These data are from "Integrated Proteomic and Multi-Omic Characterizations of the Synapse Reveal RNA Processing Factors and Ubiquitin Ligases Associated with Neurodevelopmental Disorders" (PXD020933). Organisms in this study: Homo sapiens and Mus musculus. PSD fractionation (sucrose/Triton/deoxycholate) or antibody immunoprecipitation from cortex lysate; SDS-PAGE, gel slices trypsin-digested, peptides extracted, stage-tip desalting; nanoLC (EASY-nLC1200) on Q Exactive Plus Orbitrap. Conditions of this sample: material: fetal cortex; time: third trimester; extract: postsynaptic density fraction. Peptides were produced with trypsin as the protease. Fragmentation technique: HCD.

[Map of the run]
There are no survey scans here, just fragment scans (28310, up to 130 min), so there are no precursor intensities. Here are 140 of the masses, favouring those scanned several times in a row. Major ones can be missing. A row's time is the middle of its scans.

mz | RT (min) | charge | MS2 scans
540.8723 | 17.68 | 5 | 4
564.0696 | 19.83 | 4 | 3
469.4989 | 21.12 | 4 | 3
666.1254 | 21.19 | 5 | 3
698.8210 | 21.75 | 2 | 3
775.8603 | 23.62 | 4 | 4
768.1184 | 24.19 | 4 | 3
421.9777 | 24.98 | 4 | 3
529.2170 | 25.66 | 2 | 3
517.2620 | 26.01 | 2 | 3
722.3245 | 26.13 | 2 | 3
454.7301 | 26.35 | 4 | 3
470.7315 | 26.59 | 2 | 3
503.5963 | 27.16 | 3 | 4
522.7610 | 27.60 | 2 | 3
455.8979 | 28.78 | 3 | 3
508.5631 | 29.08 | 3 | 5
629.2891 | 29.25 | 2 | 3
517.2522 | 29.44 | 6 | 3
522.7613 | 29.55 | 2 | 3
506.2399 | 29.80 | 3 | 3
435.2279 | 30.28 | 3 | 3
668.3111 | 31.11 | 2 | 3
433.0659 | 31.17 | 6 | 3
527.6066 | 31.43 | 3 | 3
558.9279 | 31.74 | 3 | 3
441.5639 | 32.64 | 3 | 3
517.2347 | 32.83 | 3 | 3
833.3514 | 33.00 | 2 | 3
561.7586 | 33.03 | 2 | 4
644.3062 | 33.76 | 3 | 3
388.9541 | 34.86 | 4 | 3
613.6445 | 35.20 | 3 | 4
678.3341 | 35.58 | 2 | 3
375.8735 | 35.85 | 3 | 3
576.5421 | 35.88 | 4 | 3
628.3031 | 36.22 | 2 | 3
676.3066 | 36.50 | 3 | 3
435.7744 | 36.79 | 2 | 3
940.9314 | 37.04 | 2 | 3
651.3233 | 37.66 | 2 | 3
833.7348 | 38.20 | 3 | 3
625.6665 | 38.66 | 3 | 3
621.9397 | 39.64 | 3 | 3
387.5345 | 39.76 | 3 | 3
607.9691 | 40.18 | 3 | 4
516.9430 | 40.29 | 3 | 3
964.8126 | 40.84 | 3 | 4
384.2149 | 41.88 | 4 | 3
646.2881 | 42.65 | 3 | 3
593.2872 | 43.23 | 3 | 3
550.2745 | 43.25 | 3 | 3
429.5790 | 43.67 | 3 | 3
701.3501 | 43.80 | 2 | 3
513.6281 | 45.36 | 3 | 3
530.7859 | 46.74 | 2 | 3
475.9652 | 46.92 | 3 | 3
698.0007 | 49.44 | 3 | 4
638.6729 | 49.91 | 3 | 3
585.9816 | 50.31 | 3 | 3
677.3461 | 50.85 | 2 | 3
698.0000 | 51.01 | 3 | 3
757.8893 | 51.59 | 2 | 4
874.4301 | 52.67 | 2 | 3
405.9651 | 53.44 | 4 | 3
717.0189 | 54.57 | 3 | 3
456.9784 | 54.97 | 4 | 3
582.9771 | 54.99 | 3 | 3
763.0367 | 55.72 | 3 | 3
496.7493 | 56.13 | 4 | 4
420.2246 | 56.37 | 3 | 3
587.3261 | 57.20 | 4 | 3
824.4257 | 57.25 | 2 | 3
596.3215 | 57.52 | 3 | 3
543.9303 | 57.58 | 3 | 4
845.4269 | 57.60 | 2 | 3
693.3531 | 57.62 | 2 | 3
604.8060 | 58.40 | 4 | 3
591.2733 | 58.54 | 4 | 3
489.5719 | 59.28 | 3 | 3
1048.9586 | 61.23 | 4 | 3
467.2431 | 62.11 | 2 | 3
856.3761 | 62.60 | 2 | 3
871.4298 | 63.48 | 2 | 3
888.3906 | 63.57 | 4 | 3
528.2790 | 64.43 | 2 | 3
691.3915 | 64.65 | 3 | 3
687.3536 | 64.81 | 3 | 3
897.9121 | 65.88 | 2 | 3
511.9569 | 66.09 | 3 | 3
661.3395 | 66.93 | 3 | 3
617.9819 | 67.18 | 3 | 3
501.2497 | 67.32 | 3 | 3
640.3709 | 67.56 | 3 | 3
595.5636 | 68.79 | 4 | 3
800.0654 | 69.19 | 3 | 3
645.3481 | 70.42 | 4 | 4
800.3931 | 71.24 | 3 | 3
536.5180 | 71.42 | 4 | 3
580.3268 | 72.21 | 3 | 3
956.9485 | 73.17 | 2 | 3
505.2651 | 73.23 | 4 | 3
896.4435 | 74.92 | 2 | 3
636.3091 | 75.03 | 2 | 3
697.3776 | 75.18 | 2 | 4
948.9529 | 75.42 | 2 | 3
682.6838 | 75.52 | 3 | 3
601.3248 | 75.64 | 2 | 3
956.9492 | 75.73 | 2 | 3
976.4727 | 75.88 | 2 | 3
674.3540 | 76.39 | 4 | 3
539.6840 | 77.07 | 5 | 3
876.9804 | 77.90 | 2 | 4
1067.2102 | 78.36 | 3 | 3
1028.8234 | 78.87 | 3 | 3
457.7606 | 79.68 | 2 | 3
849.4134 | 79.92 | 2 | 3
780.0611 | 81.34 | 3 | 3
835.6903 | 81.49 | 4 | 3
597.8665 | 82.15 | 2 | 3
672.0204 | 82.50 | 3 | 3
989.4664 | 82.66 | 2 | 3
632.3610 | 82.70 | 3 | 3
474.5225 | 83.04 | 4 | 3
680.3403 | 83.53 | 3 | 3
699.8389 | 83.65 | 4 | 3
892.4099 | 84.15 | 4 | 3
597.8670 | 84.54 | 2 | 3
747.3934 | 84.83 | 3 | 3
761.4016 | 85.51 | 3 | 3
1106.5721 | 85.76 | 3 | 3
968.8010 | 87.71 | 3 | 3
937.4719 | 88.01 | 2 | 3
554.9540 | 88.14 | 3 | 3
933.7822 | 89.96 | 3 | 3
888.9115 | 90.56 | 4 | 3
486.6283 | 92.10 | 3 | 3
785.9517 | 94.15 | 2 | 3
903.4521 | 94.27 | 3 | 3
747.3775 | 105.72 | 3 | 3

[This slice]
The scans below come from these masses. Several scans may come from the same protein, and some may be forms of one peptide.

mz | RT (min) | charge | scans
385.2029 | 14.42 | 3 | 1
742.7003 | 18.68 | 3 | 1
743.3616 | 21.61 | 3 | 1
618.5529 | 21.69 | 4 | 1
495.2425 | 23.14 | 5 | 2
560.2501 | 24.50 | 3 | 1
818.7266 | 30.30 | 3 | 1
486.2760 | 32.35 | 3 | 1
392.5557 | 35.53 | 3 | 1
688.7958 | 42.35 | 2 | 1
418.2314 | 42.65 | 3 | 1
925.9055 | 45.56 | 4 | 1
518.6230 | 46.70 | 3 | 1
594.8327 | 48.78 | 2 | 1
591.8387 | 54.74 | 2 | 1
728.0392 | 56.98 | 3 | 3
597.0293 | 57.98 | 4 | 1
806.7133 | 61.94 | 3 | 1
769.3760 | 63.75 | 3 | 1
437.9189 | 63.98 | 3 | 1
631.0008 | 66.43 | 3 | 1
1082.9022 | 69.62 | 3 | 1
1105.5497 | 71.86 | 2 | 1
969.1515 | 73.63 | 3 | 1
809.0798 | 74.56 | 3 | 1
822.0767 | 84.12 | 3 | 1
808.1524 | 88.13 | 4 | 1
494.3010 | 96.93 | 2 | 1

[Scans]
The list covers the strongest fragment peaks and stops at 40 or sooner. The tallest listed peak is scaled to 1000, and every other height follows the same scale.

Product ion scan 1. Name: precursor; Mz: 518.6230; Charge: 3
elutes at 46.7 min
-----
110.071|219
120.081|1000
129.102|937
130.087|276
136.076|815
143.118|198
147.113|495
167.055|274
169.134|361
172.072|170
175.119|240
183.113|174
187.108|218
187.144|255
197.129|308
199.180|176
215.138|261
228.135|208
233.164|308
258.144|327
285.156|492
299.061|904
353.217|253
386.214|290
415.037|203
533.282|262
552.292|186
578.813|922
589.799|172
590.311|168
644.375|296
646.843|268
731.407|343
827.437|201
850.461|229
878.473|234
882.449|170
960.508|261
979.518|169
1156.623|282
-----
Assigned peaks: 147.11 [y1 +K]; 960.51 [y8]; 1156.62 [y10 +PV]; 578.81 [y10++]; 228.14 [b2 +IN]; 285.16 [b3 +G]; 129.10 [y1-H2O]; 130.09 [y1-NH3]; 258.14 [y2-NH3]
Proposed peptide: INGIPVEELAKDQK (90%)
Another precursor seems to contribute: LTFDTTFSPNTGKK (3+), giving 215.14 [b2]; 644.38 [y6]; 731.41 [y7]; 878.47 [y8]; 979.52 [y9]

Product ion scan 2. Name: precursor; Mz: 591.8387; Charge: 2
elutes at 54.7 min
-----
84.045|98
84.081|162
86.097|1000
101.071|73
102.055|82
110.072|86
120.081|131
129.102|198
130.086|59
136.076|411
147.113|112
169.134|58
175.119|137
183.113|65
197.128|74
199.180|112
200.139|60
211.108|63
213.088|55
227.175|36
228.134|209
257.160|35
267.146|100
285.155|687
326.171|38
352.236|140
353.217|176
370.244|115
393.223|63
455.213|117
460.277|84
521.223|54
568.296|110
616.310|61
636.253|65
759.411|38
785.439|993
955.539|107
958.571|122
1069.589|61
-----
Compared with scan 1, this peptide measures about 371.18 Da lighter. Recurring here: that scan's b2, b3 and y1. Moved by the same mass, divided by the ion's charge: that scan's y10 to 785.44 (y7 here), y10++ to 393.22 (y7++ here).
Assigned peaks: 147.11 [y1 +K]; 460.28 [y4 +ELA]; 785.44 [y7 +PVE]; 393.22 [y7++]; 955.54 [y9 +GI]; 1069.59 [y10 +N]; 228.13 [b2 +IN]; 285.16 [b3 +G]; 129.10 [y1-H2O]; 130.09 [y1-NH3]; 211.11 [b2-NH3]; 267.15 [b3-H2O]; 200.14 [a2]; 257.16 [a3]; 169.13 [internal PV-CO]; 197.13 [internal PV]; 326.17 [internal PVE]; 455.21 [internal PVEE]; 568.30 [internal PVEEL]; 84.05 [Imm-E-H2O]; 84.08 [Imm-K-NH3]; 86.10 [Imm-L/I]; 102.06 [Imm-E]
Proposed peptide: INGIPVEELAK (99%)

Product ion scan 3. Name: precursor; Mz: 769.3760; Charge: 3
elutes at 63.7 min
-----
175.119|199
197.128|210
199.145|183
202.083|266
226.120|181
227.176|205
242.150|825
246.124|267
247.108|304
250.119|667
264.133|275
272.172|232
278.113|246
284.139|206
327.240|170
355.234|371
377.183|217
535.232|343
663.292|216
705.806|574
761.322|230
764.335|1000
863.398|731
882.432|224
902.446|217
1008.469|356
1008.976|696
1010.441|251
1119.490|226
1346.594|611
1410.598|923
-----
Assigned peaks: 175.12 [y1 +R]; 535.23 [y4 +C(cam)EA]; 663.29 [y5 +Q]; 764.34 [y6 +T]; 863.40 [y7 +V]; 1010.44 [y8 +M(ox)]; 1410.60 [y12]; 705.81 [y12++]; 242.15 [b3 +GAL]; 355.23 [b4 +I]; 1346.59 [y12-CH4SO]; 761.32 [y13-NH3++]; 327.24 [a4]; 202.08 [internal SN]; 226.12 [internal QP]; 227.18 [internal LI]
Proposed peptide: GALILSNVQPSDTM(ox)VTQC(cam)EAR (90%)

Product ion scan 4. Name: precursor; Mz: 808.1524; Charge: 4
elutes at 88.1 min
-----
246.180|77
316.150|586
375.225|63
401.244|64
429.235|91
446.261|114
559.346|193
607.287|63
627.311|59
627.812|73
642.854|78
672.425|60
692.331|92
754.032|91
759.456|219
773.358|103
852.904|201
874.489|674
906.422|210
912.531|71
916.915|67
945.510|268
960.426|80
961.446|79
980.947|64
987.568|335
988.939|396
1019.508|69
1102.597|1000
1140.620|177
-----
Assigned peaks: 246.18 [y2 +VK]; 375.23 [y3 +E]; 446.26 [y4 +A]; 559.35 [y5 +I]; 672.43 [y6 +I]; 759.46 [y7 +S]; 874.49 [y8 +D]; 987.57 [y9 +L]; 1102.60 [y10 +D]; 627.81 [b12++]; 429.24 [y4-NH3]; 692.33 [b13-H2O++]; 316.15 [internal LDS]
Proposed peptide: QTHVSDTSVVLSM(ox)DNNRNLDLDSIIAEVK (90%)

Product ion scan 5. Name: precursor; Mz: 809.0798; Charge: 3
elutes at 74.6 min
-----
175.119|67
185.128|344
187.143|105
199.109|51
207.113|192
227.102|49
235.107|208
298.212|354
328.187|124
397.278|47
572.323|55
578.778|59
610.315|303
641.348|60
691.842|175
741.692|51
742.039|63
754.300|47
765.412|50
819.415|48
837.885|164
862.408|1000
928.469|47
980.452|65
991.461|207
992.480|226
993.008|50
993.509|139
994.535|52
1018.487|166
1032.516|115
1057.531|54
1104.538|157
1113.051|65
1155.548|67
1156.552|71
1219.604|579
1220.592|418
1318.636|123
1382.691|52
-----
Assigned peaks: 175.12 [y1 +R]; 819.42 [y8]; 928.47 [y18++]; 185.13 [b2 +AI]
Proposed peptide: AIQEGANSIVSSLHQAAAAAC(cam)LSR (60%) or anything else (40%)
Another precursor seems to contribute: AILVDLEPGTMDSVR (2+), giving 298.21 [b3]; 397.28 [b4]; 862.41 [y8]; 1104.54 [y10]; 1318.64 [y12]

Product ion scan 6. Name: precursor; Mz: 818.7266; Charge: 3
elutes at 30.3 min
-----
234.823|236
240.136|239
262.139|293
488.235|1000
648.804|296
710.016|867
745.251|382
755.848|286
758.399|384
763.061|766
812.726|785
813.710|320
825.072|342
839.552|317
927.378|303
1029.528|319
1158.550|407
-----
Assigned peaks: 262.14 [y2 +DK]; 488.24 [y4 +PE]; 1029.53 [y9]; 1158.55 [y10 +E]; 927.38 [b8]; 648.80 [b11++ +QKI]; 812.73 [prec-H2O+++]
Proposed peptide: (pyro)-QVEKNDDDQKIEQDGIKPEDK (90%)

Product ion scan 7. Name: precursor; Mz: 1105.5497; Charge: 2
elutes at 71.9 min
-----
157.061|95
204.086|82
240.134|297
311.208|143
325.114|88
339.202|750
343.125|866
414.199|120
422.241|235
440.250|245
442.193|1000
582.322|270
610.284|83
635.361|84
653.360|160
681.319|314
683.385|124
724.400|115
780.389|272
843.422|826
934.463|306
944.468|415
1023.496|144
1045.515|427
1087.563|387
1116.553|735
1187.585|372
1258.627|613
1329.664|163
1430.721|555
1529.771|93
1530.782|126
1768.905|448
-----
Assigned peaks: 843.42 [y9]; 944.47 [y10 +T]; 1045.52 [y11 +T]; 1116.55 [y12 +A]; 1187.59 [y13 +A]; 1258.63 [y14 +A]; 1329.66 [y15 +A]; 1430.72 [y16 +T]; 1529.77 [y17 +V]; 1768.91 [y20 +PAA]; 157.06 [b1 +(fo)-Q]; 343.13 [b3 +AD]; 442.19 [b4 +V]; 610.28 [b6 +PA]; 681.32 [b7 +A]; 780.39 [b8 +V]; 325.11 [b3-H2O]; 934.46 [b10-H2O]; 414.20 [a4]; 240.13 [internal PAA]; 339.20 [internal VPAA]; 440.25 [internal PAAVT]; 1530.78 [y17 iso1]
Proposed peptide: (fo)-QADVPAAVTAAAATTPAAEDAAAK (90%)

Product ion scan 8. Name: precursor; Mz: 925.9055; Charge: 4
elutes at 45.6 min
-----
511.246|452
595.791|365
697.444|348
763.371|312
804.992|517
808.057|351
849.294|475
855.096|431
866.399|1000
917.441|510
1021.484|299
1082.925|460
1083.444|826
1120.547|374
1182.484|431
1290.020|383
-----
Assigned peaks: 866.40 [y7]; 1182.48 [y19++]; 1290.02 [y21++ +SQ]; 1021.48 [b10]; 511.25 [b10++]; 1120.55 [b11 +V]; 595.79 [b12-NH3++]; 1083.44 [b20-NH3++]
Proposed peptide: VGSNHGINQNVSQSLC(cam)QEDDYEDDKPTNYSER selected as M+2 (60%) or anything else (40%)

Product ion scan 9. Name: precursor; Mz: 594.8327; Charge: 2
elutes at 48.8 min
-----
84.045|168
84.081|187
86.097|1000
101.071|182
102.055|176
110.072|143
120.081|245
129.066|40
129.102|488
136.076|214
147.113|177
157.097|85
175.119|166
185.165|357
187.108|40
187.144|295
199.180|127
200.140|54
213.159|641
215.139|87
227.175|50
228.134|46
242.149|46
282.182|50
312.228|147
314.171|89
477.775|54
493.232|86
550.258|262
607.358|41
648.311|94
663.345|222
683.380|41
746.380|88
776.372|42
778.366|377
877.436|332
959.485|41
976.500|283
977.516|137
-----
Assigned peaks: 175.12 [y1 +R]; 493.23 [y5]; 550.26 [y6 +G]; 663.35 [y7 +L]; 778.37 [y8 +D]; 877.44 [y9 +V]; 976.50 [y10 +V]; 213.16 [b2 +VL]; 312.23 [b3 +V]; 959.49 [y10-NH3]; 185.17 [a2]; 228.13 [internal LGG]; 314.17 [internal VVD]; 86.10 [Imm-L/I]
Proposed peptide: VLVVDLGGSSSR (99%)

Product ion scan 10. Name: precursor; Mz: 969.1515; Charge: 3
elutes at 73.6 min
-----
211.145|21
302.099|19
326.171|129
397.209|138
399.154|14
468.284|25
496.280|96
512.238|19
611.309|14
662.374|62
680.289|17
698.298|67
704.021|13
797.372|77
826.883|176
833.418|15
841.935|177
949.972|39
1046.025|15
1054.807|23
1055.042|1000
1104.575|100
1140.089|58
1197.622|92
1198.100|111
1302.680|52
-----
Assigned peaks: 662.37 [y5]; 841.94 [y16++]; 949.97 [y18++ +SE]; 1055.04 [y20++ +PL]; 1104.58 [y21++ +V]; 1140.09 [y22++ +A]; 1197.62 [y23++ +D]; 1302.68 [y25++ +PI]; 302.10 [b3 +DGE]; 399.15 [b4 +P]; 512.24 [b5 +I]; 698.30 [b7 +DA]; 797.37 [b8 +V]; 833.42 [y16-NH3++]; 1046.03 [y20-H2O++]; 680.29 [b7-H2O]; 211.15 [internal PI]; 326.17 [internal PID]; 397.21 [internal GEPI]; 496.28 [internal PIDAV]
Proposed peptide: DGEPIDAVPLSEPPAASSGPLQDSRPFR (90%)

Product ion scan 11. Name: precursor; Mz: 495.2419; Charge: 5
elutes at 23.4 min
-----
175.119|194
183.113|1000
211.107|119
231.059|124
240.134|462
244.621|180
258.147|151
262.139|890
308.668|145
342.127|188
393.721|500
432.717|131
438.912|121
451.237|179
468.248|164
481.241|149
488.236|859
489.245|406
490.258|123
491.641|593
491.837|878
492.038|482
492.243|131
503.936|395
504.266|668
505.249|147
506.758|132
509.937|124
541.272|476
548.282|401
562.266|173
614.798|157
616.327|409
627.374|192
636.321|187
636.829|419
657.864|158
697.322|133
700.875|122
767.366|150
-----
Assigned peaks: 262.14 [y2 +DK]; 488.24 [y4 +PE]; 244.62 [y4++]; 616.33 [y5 +K]; 308.67 [y5++]; 393.72 [y7++ +GI]; 451.24 [y8++ +D]; 636.32 [y11++ +IEQ]; 509.94 [y13+++ +QK]; 548.28 [y14+++ +D]; 506.76 [y9-NH3++]; 211.11 [b2-NH3]; 468.25 [b4-NH3]; 697.32 [b6-H2O]; 491.64 [prec-H2O^5]; 491.84 [prec-NH3^5]; 231.06 [internal N(deam)D]; 240.13 [internal EK-H2O]; 258.15 [internal EK]; 342.13 [internal PED]; 492.04 [prec-NH3^5 iso1]; 492.24 [prec-NH3^5 iso2]
Proposed peptide: QVEKN(deam)DDDQKIEQDGIKPEDK (25%) or Q(deam)VEKNDDDQKIEQDGIKPEDK (20%) or QVEKNDDDQKIEQ(deam)DGIKPEDK (20%) or QVEKNDDDQKIEQDGIKPEDK selected as M+1 (10%) or anything else (25%)

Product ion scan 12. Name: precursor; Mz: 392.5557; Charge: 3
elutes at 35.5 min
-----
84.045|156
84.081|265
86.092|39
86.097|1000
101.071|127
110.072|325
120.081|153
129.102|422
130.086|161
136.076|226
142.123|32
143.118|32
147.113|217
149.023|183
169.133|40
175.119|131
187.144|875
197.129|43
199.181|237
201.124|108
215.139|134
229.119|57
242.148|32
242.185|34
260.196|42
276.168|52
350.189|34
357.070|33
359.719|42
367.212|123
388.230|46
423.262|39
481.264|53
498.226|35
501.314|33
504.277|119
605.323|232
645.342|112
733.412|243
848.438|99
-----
Assigned peaks: 147.11 [y1 +K]; 260.20 [y2 +L]; 733.41 [y6]; 367.21 [y6++]; 848.44 [y7 +D]; 481.26 [y8++ +L]; 215.14 [b2 +TL]; 129.10 [y1-H2O]; 130.09 [y1-NH3]; 242.19 [y2-H2O]; 197.13 [b2-H2O]; 187.14 [a2]; 201.12 [internal LD-CO]; 229.12 [internal LD]; 84.05 [Imm-E-H2O]; 84.08 [Imm-K-NH3]; 86.10 [Imm-L/I]
Proposed peptide: TLLDTEDKLK (99%)

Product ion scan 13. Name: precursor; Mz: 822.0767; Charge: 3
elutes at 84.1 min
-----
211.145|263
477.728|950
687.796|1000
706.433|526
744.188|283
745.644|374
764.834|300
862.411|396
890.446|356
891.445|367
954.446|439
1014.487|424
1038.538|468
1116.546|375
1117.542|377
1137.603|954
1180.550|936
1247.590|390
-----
Assigned peaks: 954.45 [y7]; 477.73 [y7++]; 1180.55 [y9 +PE]; 1038.54 [b9]; 1137.60 [b10 +V]; 890.45 [y7-CH4SO]; 1116.55 [y9-CH4SO]; 891.45 [y7-CH4SO iso1]; 1117.54 [y9-CH4SO iso1]
Proposed peptide: ILVHGFQNEVFPEPM(ox)FTWTR (60%) or anything else (40%)

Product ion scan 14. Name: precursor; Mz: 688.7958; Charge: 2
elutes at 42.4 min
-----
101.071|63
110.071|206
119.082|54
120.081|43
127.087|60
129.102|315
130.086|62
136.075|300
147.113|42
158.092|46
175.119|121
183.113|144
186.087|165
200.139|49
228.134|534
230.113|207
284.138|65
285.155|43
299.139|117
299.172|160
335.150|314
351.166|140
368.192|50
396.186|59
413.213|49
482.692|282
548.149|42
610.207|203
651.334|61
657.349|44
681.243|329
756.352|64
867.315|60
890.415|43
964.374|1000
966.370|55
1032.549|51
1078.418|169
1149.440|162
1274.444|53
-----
Assigned peaks: 175.12 [y1 +R]; 335.15 [y2 +C(cam)]; 610.21 [y4 +C(cam)D]; 681.24 [y5 +A]; 867.32 [y6 +W]; 964.37 [y7 +P]; 482.69 [y7++]; 1078.42 [y8 +N]; 228.13 [b2 +LN]; 299.17 [b3 +A]; 413.21 [b4 +N]; 158.09 [y1-NH3]; 396.19 [b4-NH3]; 200.14 [a2]; 186.09 [internal NA]; 284.14 [internal PW]
Proposed peptide: LNANPWAC(cam)DC(cam)R (99%)

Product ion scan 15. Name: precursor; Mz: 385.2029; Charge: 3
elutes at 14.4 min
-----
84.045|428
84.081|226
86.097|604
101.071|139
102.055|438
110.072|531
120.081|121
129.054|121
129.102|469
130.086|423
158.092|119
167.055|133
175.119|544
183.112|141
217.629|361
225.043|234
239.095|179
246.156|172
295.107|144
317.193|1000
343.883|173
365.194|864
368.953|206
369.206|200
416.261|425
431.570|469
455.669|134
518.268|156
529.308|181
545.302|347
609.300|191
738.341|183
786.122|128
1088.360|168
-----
Assigned peaks: no ion series assigned
Proposed peptide: not identified

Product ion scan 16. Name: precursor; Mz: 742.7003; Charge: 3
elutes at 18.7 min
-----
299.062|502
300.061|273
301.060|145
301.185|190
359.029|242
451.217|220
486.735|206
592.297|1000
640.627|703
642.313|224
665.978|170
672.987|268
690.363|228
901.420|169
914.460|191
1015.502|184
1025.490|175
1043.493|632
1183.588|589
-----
Assigned peaks: 301.19 [y3 +PGK]; 642.31 [y6 +PDE]; 914.46 [y9 +GSK]; 1015.50 [y10 +T]; 1183.59 [y12 +PA]; 592.30 [y12++]; 901.42 [b9]; 451.22 [b9++]; 486.74 [b10++ +A]; 1043.49 [b11 +A]; 1025.49 [b11-H2O]
Proposed peptide: (+26)-KGEGTTTAEAAPATGSKPDEPGK (35%) or anything else (65%)

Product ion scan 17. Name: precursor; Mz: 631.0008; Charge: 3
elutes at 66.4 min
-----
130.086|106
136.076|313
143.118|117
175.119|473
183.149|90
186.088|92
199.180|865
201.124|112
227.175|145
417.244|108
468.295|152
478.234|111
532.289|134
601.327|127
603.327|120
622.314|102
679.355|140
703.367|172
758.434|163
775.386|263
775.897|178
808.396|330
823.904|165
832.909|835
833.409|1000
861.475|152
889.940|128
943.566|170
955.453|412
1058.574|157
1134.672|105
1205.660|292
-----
Assigned peaks: 175.12 [y1 +R]; 417.24 [y3 +LE]; 758.43 [y6 +ELV]; 943.57 [y8 +GK]; 1058.57 [y9 +D]; 1205.66 [y10 +F]; 603.33 [y10++]; 703.37 [y12++ +AE]; 775.39 [y14++ +GS]; 832.91 [y15++ +D]; 227.18 [b2 +LL]; 833.41 [b8]; 823.90 [y15-H2O++]; 199.18 [a2]
Proposed peptide: LLDGSAEFDGKELVLER (99%)

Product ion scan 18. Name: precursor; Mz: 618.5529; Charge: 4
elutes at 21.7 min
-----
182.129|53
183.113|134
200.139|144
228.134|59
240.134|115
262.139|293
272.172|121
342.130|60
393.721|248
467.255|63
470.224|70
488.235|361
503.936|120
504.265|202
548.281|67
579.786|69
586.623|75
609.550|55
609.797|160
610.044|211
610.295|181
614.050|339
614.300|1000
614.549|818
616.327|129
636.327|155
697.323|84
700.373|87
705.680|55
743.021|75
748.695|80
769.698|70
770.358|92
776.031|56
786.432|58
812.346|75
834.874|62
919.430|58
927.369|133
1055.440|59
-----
Assigned peaks: 262.14 [y2 +DK]; 488.24 [y4 +PE]; 616.33 [y5 +K]; 786.43 [y7 +GI]; 393.72 [y7++]; 579.79 [y10++ +EQD]; 636.33 [y11++ +I]; 700.37 [y12++ +K]; 467.26 [y12+++]; 548.28 [y14+++ +DQ]; 586.62 [y15+++ +D]; 705.68 [y18+++ +KND]; 748.70 [y19+++ +E]; 228.13 [b2 +QV]; 470.22 [y4-H2O]; 812.35 [b7-NH3]; 927.37 [b8-NH3]; 834.87 [b14-NH3++]; 919.43 [b16-H2O++]; 200.14 [a2]; 614.05 [prec-H2O++++]; 614.30 [prec-NH3++++]; 342.13 [internal PED]; 614.55 [prec-NH3++++ iso1]
Proposed peptide: QVEKNDDDQKIEQDGIKPEDK (99%)

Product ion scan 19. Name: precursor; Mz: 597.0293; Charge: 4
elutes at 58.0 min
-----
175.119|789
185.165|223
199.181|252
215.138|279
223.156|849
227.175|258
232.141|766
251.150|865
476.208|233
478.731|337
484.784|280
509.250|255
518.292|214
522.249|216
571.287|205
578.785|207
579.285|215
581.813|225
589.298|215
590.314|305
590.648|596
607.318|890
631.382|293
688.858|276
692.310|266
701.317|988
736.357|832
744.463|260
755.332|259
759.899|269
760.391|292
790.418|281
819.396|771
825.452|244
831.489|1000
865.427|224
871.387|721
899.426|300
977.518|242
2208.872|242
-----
Assigned peaks: 175.12 [y1 +R]; 232.14 [y2 +G]; 476.21 [y4 +ED]; 589.30 [y5 +I]; 736.36 [y6 +F]; 899.43 [y7 +Y]; 701.32 [y12++]; 871.39 [b8]; 571.29 [y5-H2O]; 692.31 [y12-H2O++]
Proposed peptide: GDGRDLQELGDSDKYFIEDGR (90%)
Another precursor seems to contribute: HLEINPDHSIIETLR (3+), giving 251.15 [b2]; 518.29 [y4]; 607.32 [b5]; 631.38 [y5]; 744.46 [y6]; 819.40 [b7]; 831.49 [y7]

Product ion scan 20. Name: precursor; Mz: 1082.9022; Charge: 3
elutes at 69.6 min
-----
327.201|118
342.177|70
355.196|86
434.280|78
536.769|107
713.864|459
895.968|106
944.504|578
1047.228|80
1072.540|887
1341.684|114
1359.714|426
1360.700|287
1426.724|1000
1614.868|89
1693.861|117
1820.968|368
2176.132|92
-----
Assigned peaks: 1072.54 [y11]; 536.77 [y11++]; 1426.72 [y15]; 713.86 [y15++]; 1693.86 [y18 +PGL]; 895.97 [y19++ +P]; 342.18 [b3 +LNN]; 944.50 [b9]; 1359.71 [b14]; 1820.97 [b19]; 1341.68 [b14-H2O]; 355.20 [internal GLPS]
Proposed peptide: LNNLSPAPHLASGSPPPGLPSGLPSGLQSGSPSR (60%) or anything else (40%)

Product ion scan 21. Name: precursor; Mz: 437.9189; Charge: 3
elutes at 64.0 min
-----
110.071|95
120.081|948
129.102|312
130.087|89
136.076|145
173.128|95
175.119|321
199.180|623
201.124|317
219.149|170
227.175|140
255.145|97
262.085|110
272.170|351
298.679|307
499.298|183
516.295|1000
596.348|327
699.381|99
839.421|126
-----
Assigned peaks: 175.12 [y1 +R]; 272.17 [y2 +P]; 499.30 [y4 +NI]; 596.35 [y5 +P]; 298.68 [y5++]; 839.42 [y7 +EN]; 227.18 [b2 +LI]; 255.15 [y2-NH3]; 699.38 [b6-NH3]; 199.18 [a2]; 120.08 [Imm-F]
Proposed peptide: LIVFENPNIPR (99%)

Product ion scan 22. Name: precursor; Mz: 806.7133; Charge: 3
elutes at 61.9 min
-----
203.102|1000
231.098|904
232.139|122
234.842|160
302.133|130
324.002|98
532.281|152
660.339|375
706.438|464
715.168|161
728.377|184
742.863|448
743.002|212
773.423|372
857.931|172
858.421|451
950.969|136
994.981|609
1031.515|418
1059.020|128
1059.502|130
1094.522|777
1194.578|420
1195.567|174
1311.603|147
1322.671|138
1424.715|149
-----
Assigned peaks: 232.14 [y2 +GR]; 532.28 [y5 +QTA]; 660.34 [y6 +Q]; 773.42 [y7 +L]; 1031.52 [y9 +EE]; 1194.58 [y10 +Y]; 1322.67 [y11 +K]; 857.93 [y14++ +YQT]; 950.97 [y15++ +W]; 1059.02 [y17++ +ES]; 1094.52 [y18++ +A]; 231.10 [b2 +TE]; 302.13 [b3 +A]; 203.10 [a2]
Proposed peptide: TEAESWYQTKYEELQQTAGR (99%)

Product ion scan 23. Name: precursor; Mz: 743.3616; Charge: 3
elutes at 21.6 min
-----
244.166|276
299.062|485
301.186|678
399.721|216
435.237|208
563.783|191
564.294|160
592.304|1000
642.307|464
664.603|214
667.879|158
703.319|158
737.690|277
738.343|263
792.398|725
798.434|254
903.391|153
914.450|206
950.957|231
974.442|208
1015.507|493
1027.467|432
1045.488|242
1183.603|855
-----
Assigned peaks: 301.19 [y3 +PGK]; 642.31 [y6 +PDE]; 914.45 [y9 +GSK]; 1015.51 [y10 +T]; 1183.60 [y12 +PA]; 592.30 [y12++]; 703.32 [b7]; 903.39 [b9 +AE]; 974.44 [b10 +A]; 1045.49 [b11 +A]; 1027.47 [b11-H2O]; 737.69 [prec-NH3+++]
Proposed peptide: (fo)-KGEGTTTAEAAPATGSKPDEPGK (30%) or anything else (70%)

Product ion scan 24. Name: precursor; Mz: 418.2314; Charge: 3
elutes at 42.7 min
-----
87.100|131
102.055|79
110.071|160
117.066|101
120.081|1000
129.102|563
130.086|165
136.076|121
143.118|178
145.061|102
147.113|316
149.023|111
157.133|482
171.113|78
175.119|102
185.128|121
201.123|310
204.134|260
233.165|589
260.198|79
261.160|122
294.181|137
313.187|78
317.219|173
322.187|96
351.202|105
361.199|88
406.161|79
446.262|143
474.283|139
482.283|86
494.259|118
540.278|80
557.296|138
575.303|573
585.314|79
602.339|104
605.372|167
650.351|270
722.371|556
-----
Assigned peaks: 147.11 [y1 +K]; 260.20 [y2 +I]; 129.10 [b2++ +KK]; 261.16 [b4++ +YT]; 650.35 [b5 +E]; 130.09 [y1-NH3]; 102.06 [Imm-E]; 136.08 [Imm-Y]
Proposed peptide: KKYTEDLDIK (99%)

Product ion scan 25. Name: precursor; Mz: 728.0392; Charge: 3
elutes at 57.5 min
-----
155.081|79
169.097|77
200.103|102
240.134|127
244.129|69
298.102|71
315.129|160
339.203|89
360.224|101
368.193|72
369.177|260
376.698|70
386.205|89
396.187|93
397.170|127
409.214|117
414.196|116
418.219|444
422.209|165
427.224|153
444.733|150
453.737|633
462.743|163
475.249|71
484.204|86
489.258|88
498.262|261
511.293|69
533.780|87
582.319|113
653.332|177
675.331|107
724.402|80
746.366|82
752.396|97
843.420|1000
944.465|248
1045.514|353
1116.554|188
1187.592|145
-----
Relative to scan 7, this peptide measures about 27.99 Da lighter. Recurring here: scan 7's y9, y10, y11, y12 and y13. Shifted by that mass: scan 7's b3 to 315.13, b4 to 414.20, b7 to 653.33, b8 to 752.40.
Assigned peaks: 360.22 [y4]; 475.25 [y5 +D]; 675.33 [y7 +AE]; 746.37 [y8 +A]; 843.42 [y9 +P]; 422.21 [y9++]; 944.47 [y10 +T]; 1045.51 [y11 +T]; 1116.55 [y12 +A]; 1187.59 [y13 +A]; 200.10 [b2 +QA]; 315.13 [b3 +D]; 414.20 [b4 +V]; 653.33 [b7 +PAA]; 752.40 [b8 +V]; 298.10 [b3-NH3]; 396.19 [b4-H2O]; 397.17 [b4-NH3]; 386.21 [a4]; 724.40 [a8]; 169.10 [internal PA]; 240.13 [internal PAA]; 244.13 [internal TAA]; 339.20 [internal VPAA]; 369.18 [internal PAAE]; 484.20 [internal PAAED]
Proposed peptide: QADVPAAVTAAAATTPAAEDAAAK (99%)

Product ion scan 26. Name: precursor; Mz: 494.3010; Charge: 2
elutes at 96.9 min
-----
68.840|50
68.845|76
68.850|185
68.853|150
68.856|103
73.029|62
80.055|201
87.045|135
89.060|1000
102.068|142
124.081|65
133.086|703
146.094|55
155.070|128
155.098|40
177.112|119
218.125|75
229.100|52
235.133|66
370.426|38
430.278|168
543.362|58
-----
Assigned peaks: 543.36 [y5]
Proposed peptide: SQKTVGLVR (60%) or anything else (40%)

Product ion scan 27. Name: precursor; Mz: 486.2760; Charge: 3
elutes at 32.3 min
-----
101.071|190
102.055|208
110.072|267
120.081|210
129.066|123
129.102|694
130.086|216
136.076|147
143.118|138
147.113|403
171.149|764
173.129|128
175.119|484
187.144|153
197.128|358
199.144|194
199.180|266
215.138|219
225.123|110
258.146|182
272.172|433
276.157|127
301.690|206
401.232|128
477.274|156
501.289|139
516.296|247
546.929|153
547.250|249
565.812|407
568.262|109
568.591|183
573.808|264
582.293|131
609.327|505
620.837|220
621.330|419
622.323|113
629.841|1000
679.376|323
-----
Assigned peaks: 175.12 [y1 +R]; 401.23 [y6++]; 501.29 [y8++ +TV]; 565.81 [y9++ +E]; 629.84 [y10++ +Q]; 679.38 [y11++ +V]; 199.14 [b2 +VV]; 620.84 [y10-H2O++]; 621.33 [y10-NH3++]; 171.15 [a2]; 101.07 [Imm-Q]; 102.06 [Imm-E]
Proposed peptide: VVQETVLVEERR (99%)

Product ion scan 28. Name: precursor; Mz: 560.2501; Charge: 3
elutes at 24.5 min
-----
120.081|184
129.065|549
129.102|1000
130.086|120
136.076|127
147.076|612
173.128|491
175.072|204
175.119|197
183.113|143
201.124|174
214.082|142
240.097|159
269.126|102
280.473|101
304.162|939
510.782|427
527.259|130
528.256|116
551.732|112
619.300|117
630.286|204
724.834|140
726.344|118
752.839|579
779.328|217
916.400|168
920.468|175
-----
Assigned peaks: 175.12 [y1 +R]; 304.16 [y2 +E]; 619.30 [y5 +VTD]; 779.33 [y6 +C(cam)]; 916.40 [y7 +H]; 630.29 [y10++ +TEL]; 752.84 [y13++ +GST]; 175.07 [b2 +SS]; 214.08 [b3-H2O]; 147.08 [a2]; 173.13 [internal VT-CO]; 183.11 [internal VT-H2O]; 201.12 [internal VT]
Proposed peptide: SSGSTTELHC(cam)VTDER (99%)

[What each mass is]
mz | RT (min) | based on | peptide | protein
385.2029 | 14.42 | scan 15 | no label | -
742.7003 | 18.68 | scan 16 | (+26)-KGEGTTTAEAAPATGSKPDEPGK (only a guess) | GAP43, if the peptide is right
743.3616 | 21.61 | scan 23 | (fo)-KGEGTTTAEAAPATGSKPDEPGK (only a guess) | GAP43, if the peptide is right
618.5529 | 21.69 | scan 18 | QVEKNDDDQKIEQDGIKPEDK | GAP43
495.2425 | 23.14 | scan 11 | QVEKN(deam)DDDQKIEQDGIKPEDK (only a guess) | GAP43, if the peptide is right
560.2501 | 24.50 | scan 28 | SSGSTTELHC(cam)VTDER | APC
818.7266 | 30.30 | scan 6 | (pyro)-QVEKNDDDQKIEQDGIKPEDK | GAP43
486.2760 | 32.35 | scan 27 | VVQETVLVEERR | EPB41L3
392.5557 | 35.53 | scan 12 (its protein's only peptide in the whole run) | TLLDTEDKLK | CLIP1 (rests on one peptide)
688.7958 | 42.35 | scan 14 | LNANPWAC(cam)DC(cam)R | RTN4RL2
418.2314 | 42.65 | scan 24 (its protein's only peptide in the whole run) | KKYTEDLDIK | CHD8 (rests on one peptide)
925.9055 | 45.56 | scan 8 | VGSNHGINQNVSQSLC(cam)QEDDYEDDKPTNYSER selected as M+2 (uncertain) | APC, if the peptide is right
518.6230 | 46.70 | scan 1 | INGIPVEELAKDQK | L1CAM
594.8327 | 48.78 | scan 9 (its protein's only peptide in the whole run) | VLVVDLGGSSSR | RGS12 (rests on one peptide)
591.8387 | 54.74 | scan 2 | INGIPVEELAK | L1CAM
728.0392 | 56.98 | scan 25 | QADVPAAVTAAAATTPAAEDAAAK | GAP43
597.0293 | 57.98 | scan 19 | GDGRDLQELGDSDKYFIEDGR | L1CAM
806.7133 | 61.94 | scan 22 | TEAESWYQTKYEELQQTAGR | KRT5 (or a close relative), a contaminant
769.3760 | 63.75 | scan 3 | GALILSNVQPSDTM(ox)VTQC(cam)EAR | L1CAM
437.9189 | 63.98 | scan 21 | LIVFENPNIPR | IGSF21
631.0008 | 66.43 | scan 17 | LLDGSAEFDGKELVLER | IGSF21
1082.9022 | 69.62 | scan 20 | LNNLSPAPHLASGSPPPGLPSGLPSGLQSGSPSR (uncertain) | SRCIN1, if the peptide is right
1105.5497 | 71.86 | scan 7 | (fo)-QADVPAAVTAAAATTPAAEDAAAK | GAP43
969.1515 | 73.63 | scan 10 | DGEPIDAVPLSEPPAASSGPLQDSRPFR | IGSF21
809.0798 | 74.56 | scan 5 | AIQEGANSIVSSLHQAAAAAC(cam)LSR (uncertain) | APC, if the peptide is right
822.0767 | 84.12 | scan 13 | ILVHGFQNEVFPEPM(ox)FTWTR (uncertain) | IGSF21, if the peptide is right
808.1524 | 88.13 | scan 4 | QTHVSDTSVVLSM(ox)DNNRNLDLDSIIAEVK | KRT5 (or a close relative), a contaminant
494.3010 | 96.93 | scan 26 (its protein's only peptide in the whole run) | SQKTVGLVR (uncertain) | Wbp1l, if the peptide is right (rests on one peptide)

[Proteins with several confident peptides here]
- Scans 1, 2, 3 and 19: 4 peptides of Neural cell adhesion molecule L1 (L1CAM, P32004). These scans cover residues 368-381, 387-407 and 555-575 of its 1257 residues.
- Scans 4 and 22: 2 peptides of Keratin, type II cytoskeletal 5 (KRT5, P13647), a common contaminant. These scans cover residues 315-343 and 355-374 of its 590 residues.
- Scans 6, 7, 18 and 25: 2 peptides of Neuromodulin (GAP43, P17677). These scans cover residues 10-30 and 167-190 of its 238 residues. Scans 11, 16 and 23 may belong here too.
- Scans 10, 17 and 21: 3 peptides of Immunoglobulin superfamily member 21 (IGSF21, Q96ID5). These scans cover residues 186-213, 385-401 and 428-438 of its 467 residues. Scan 13 may belong here too.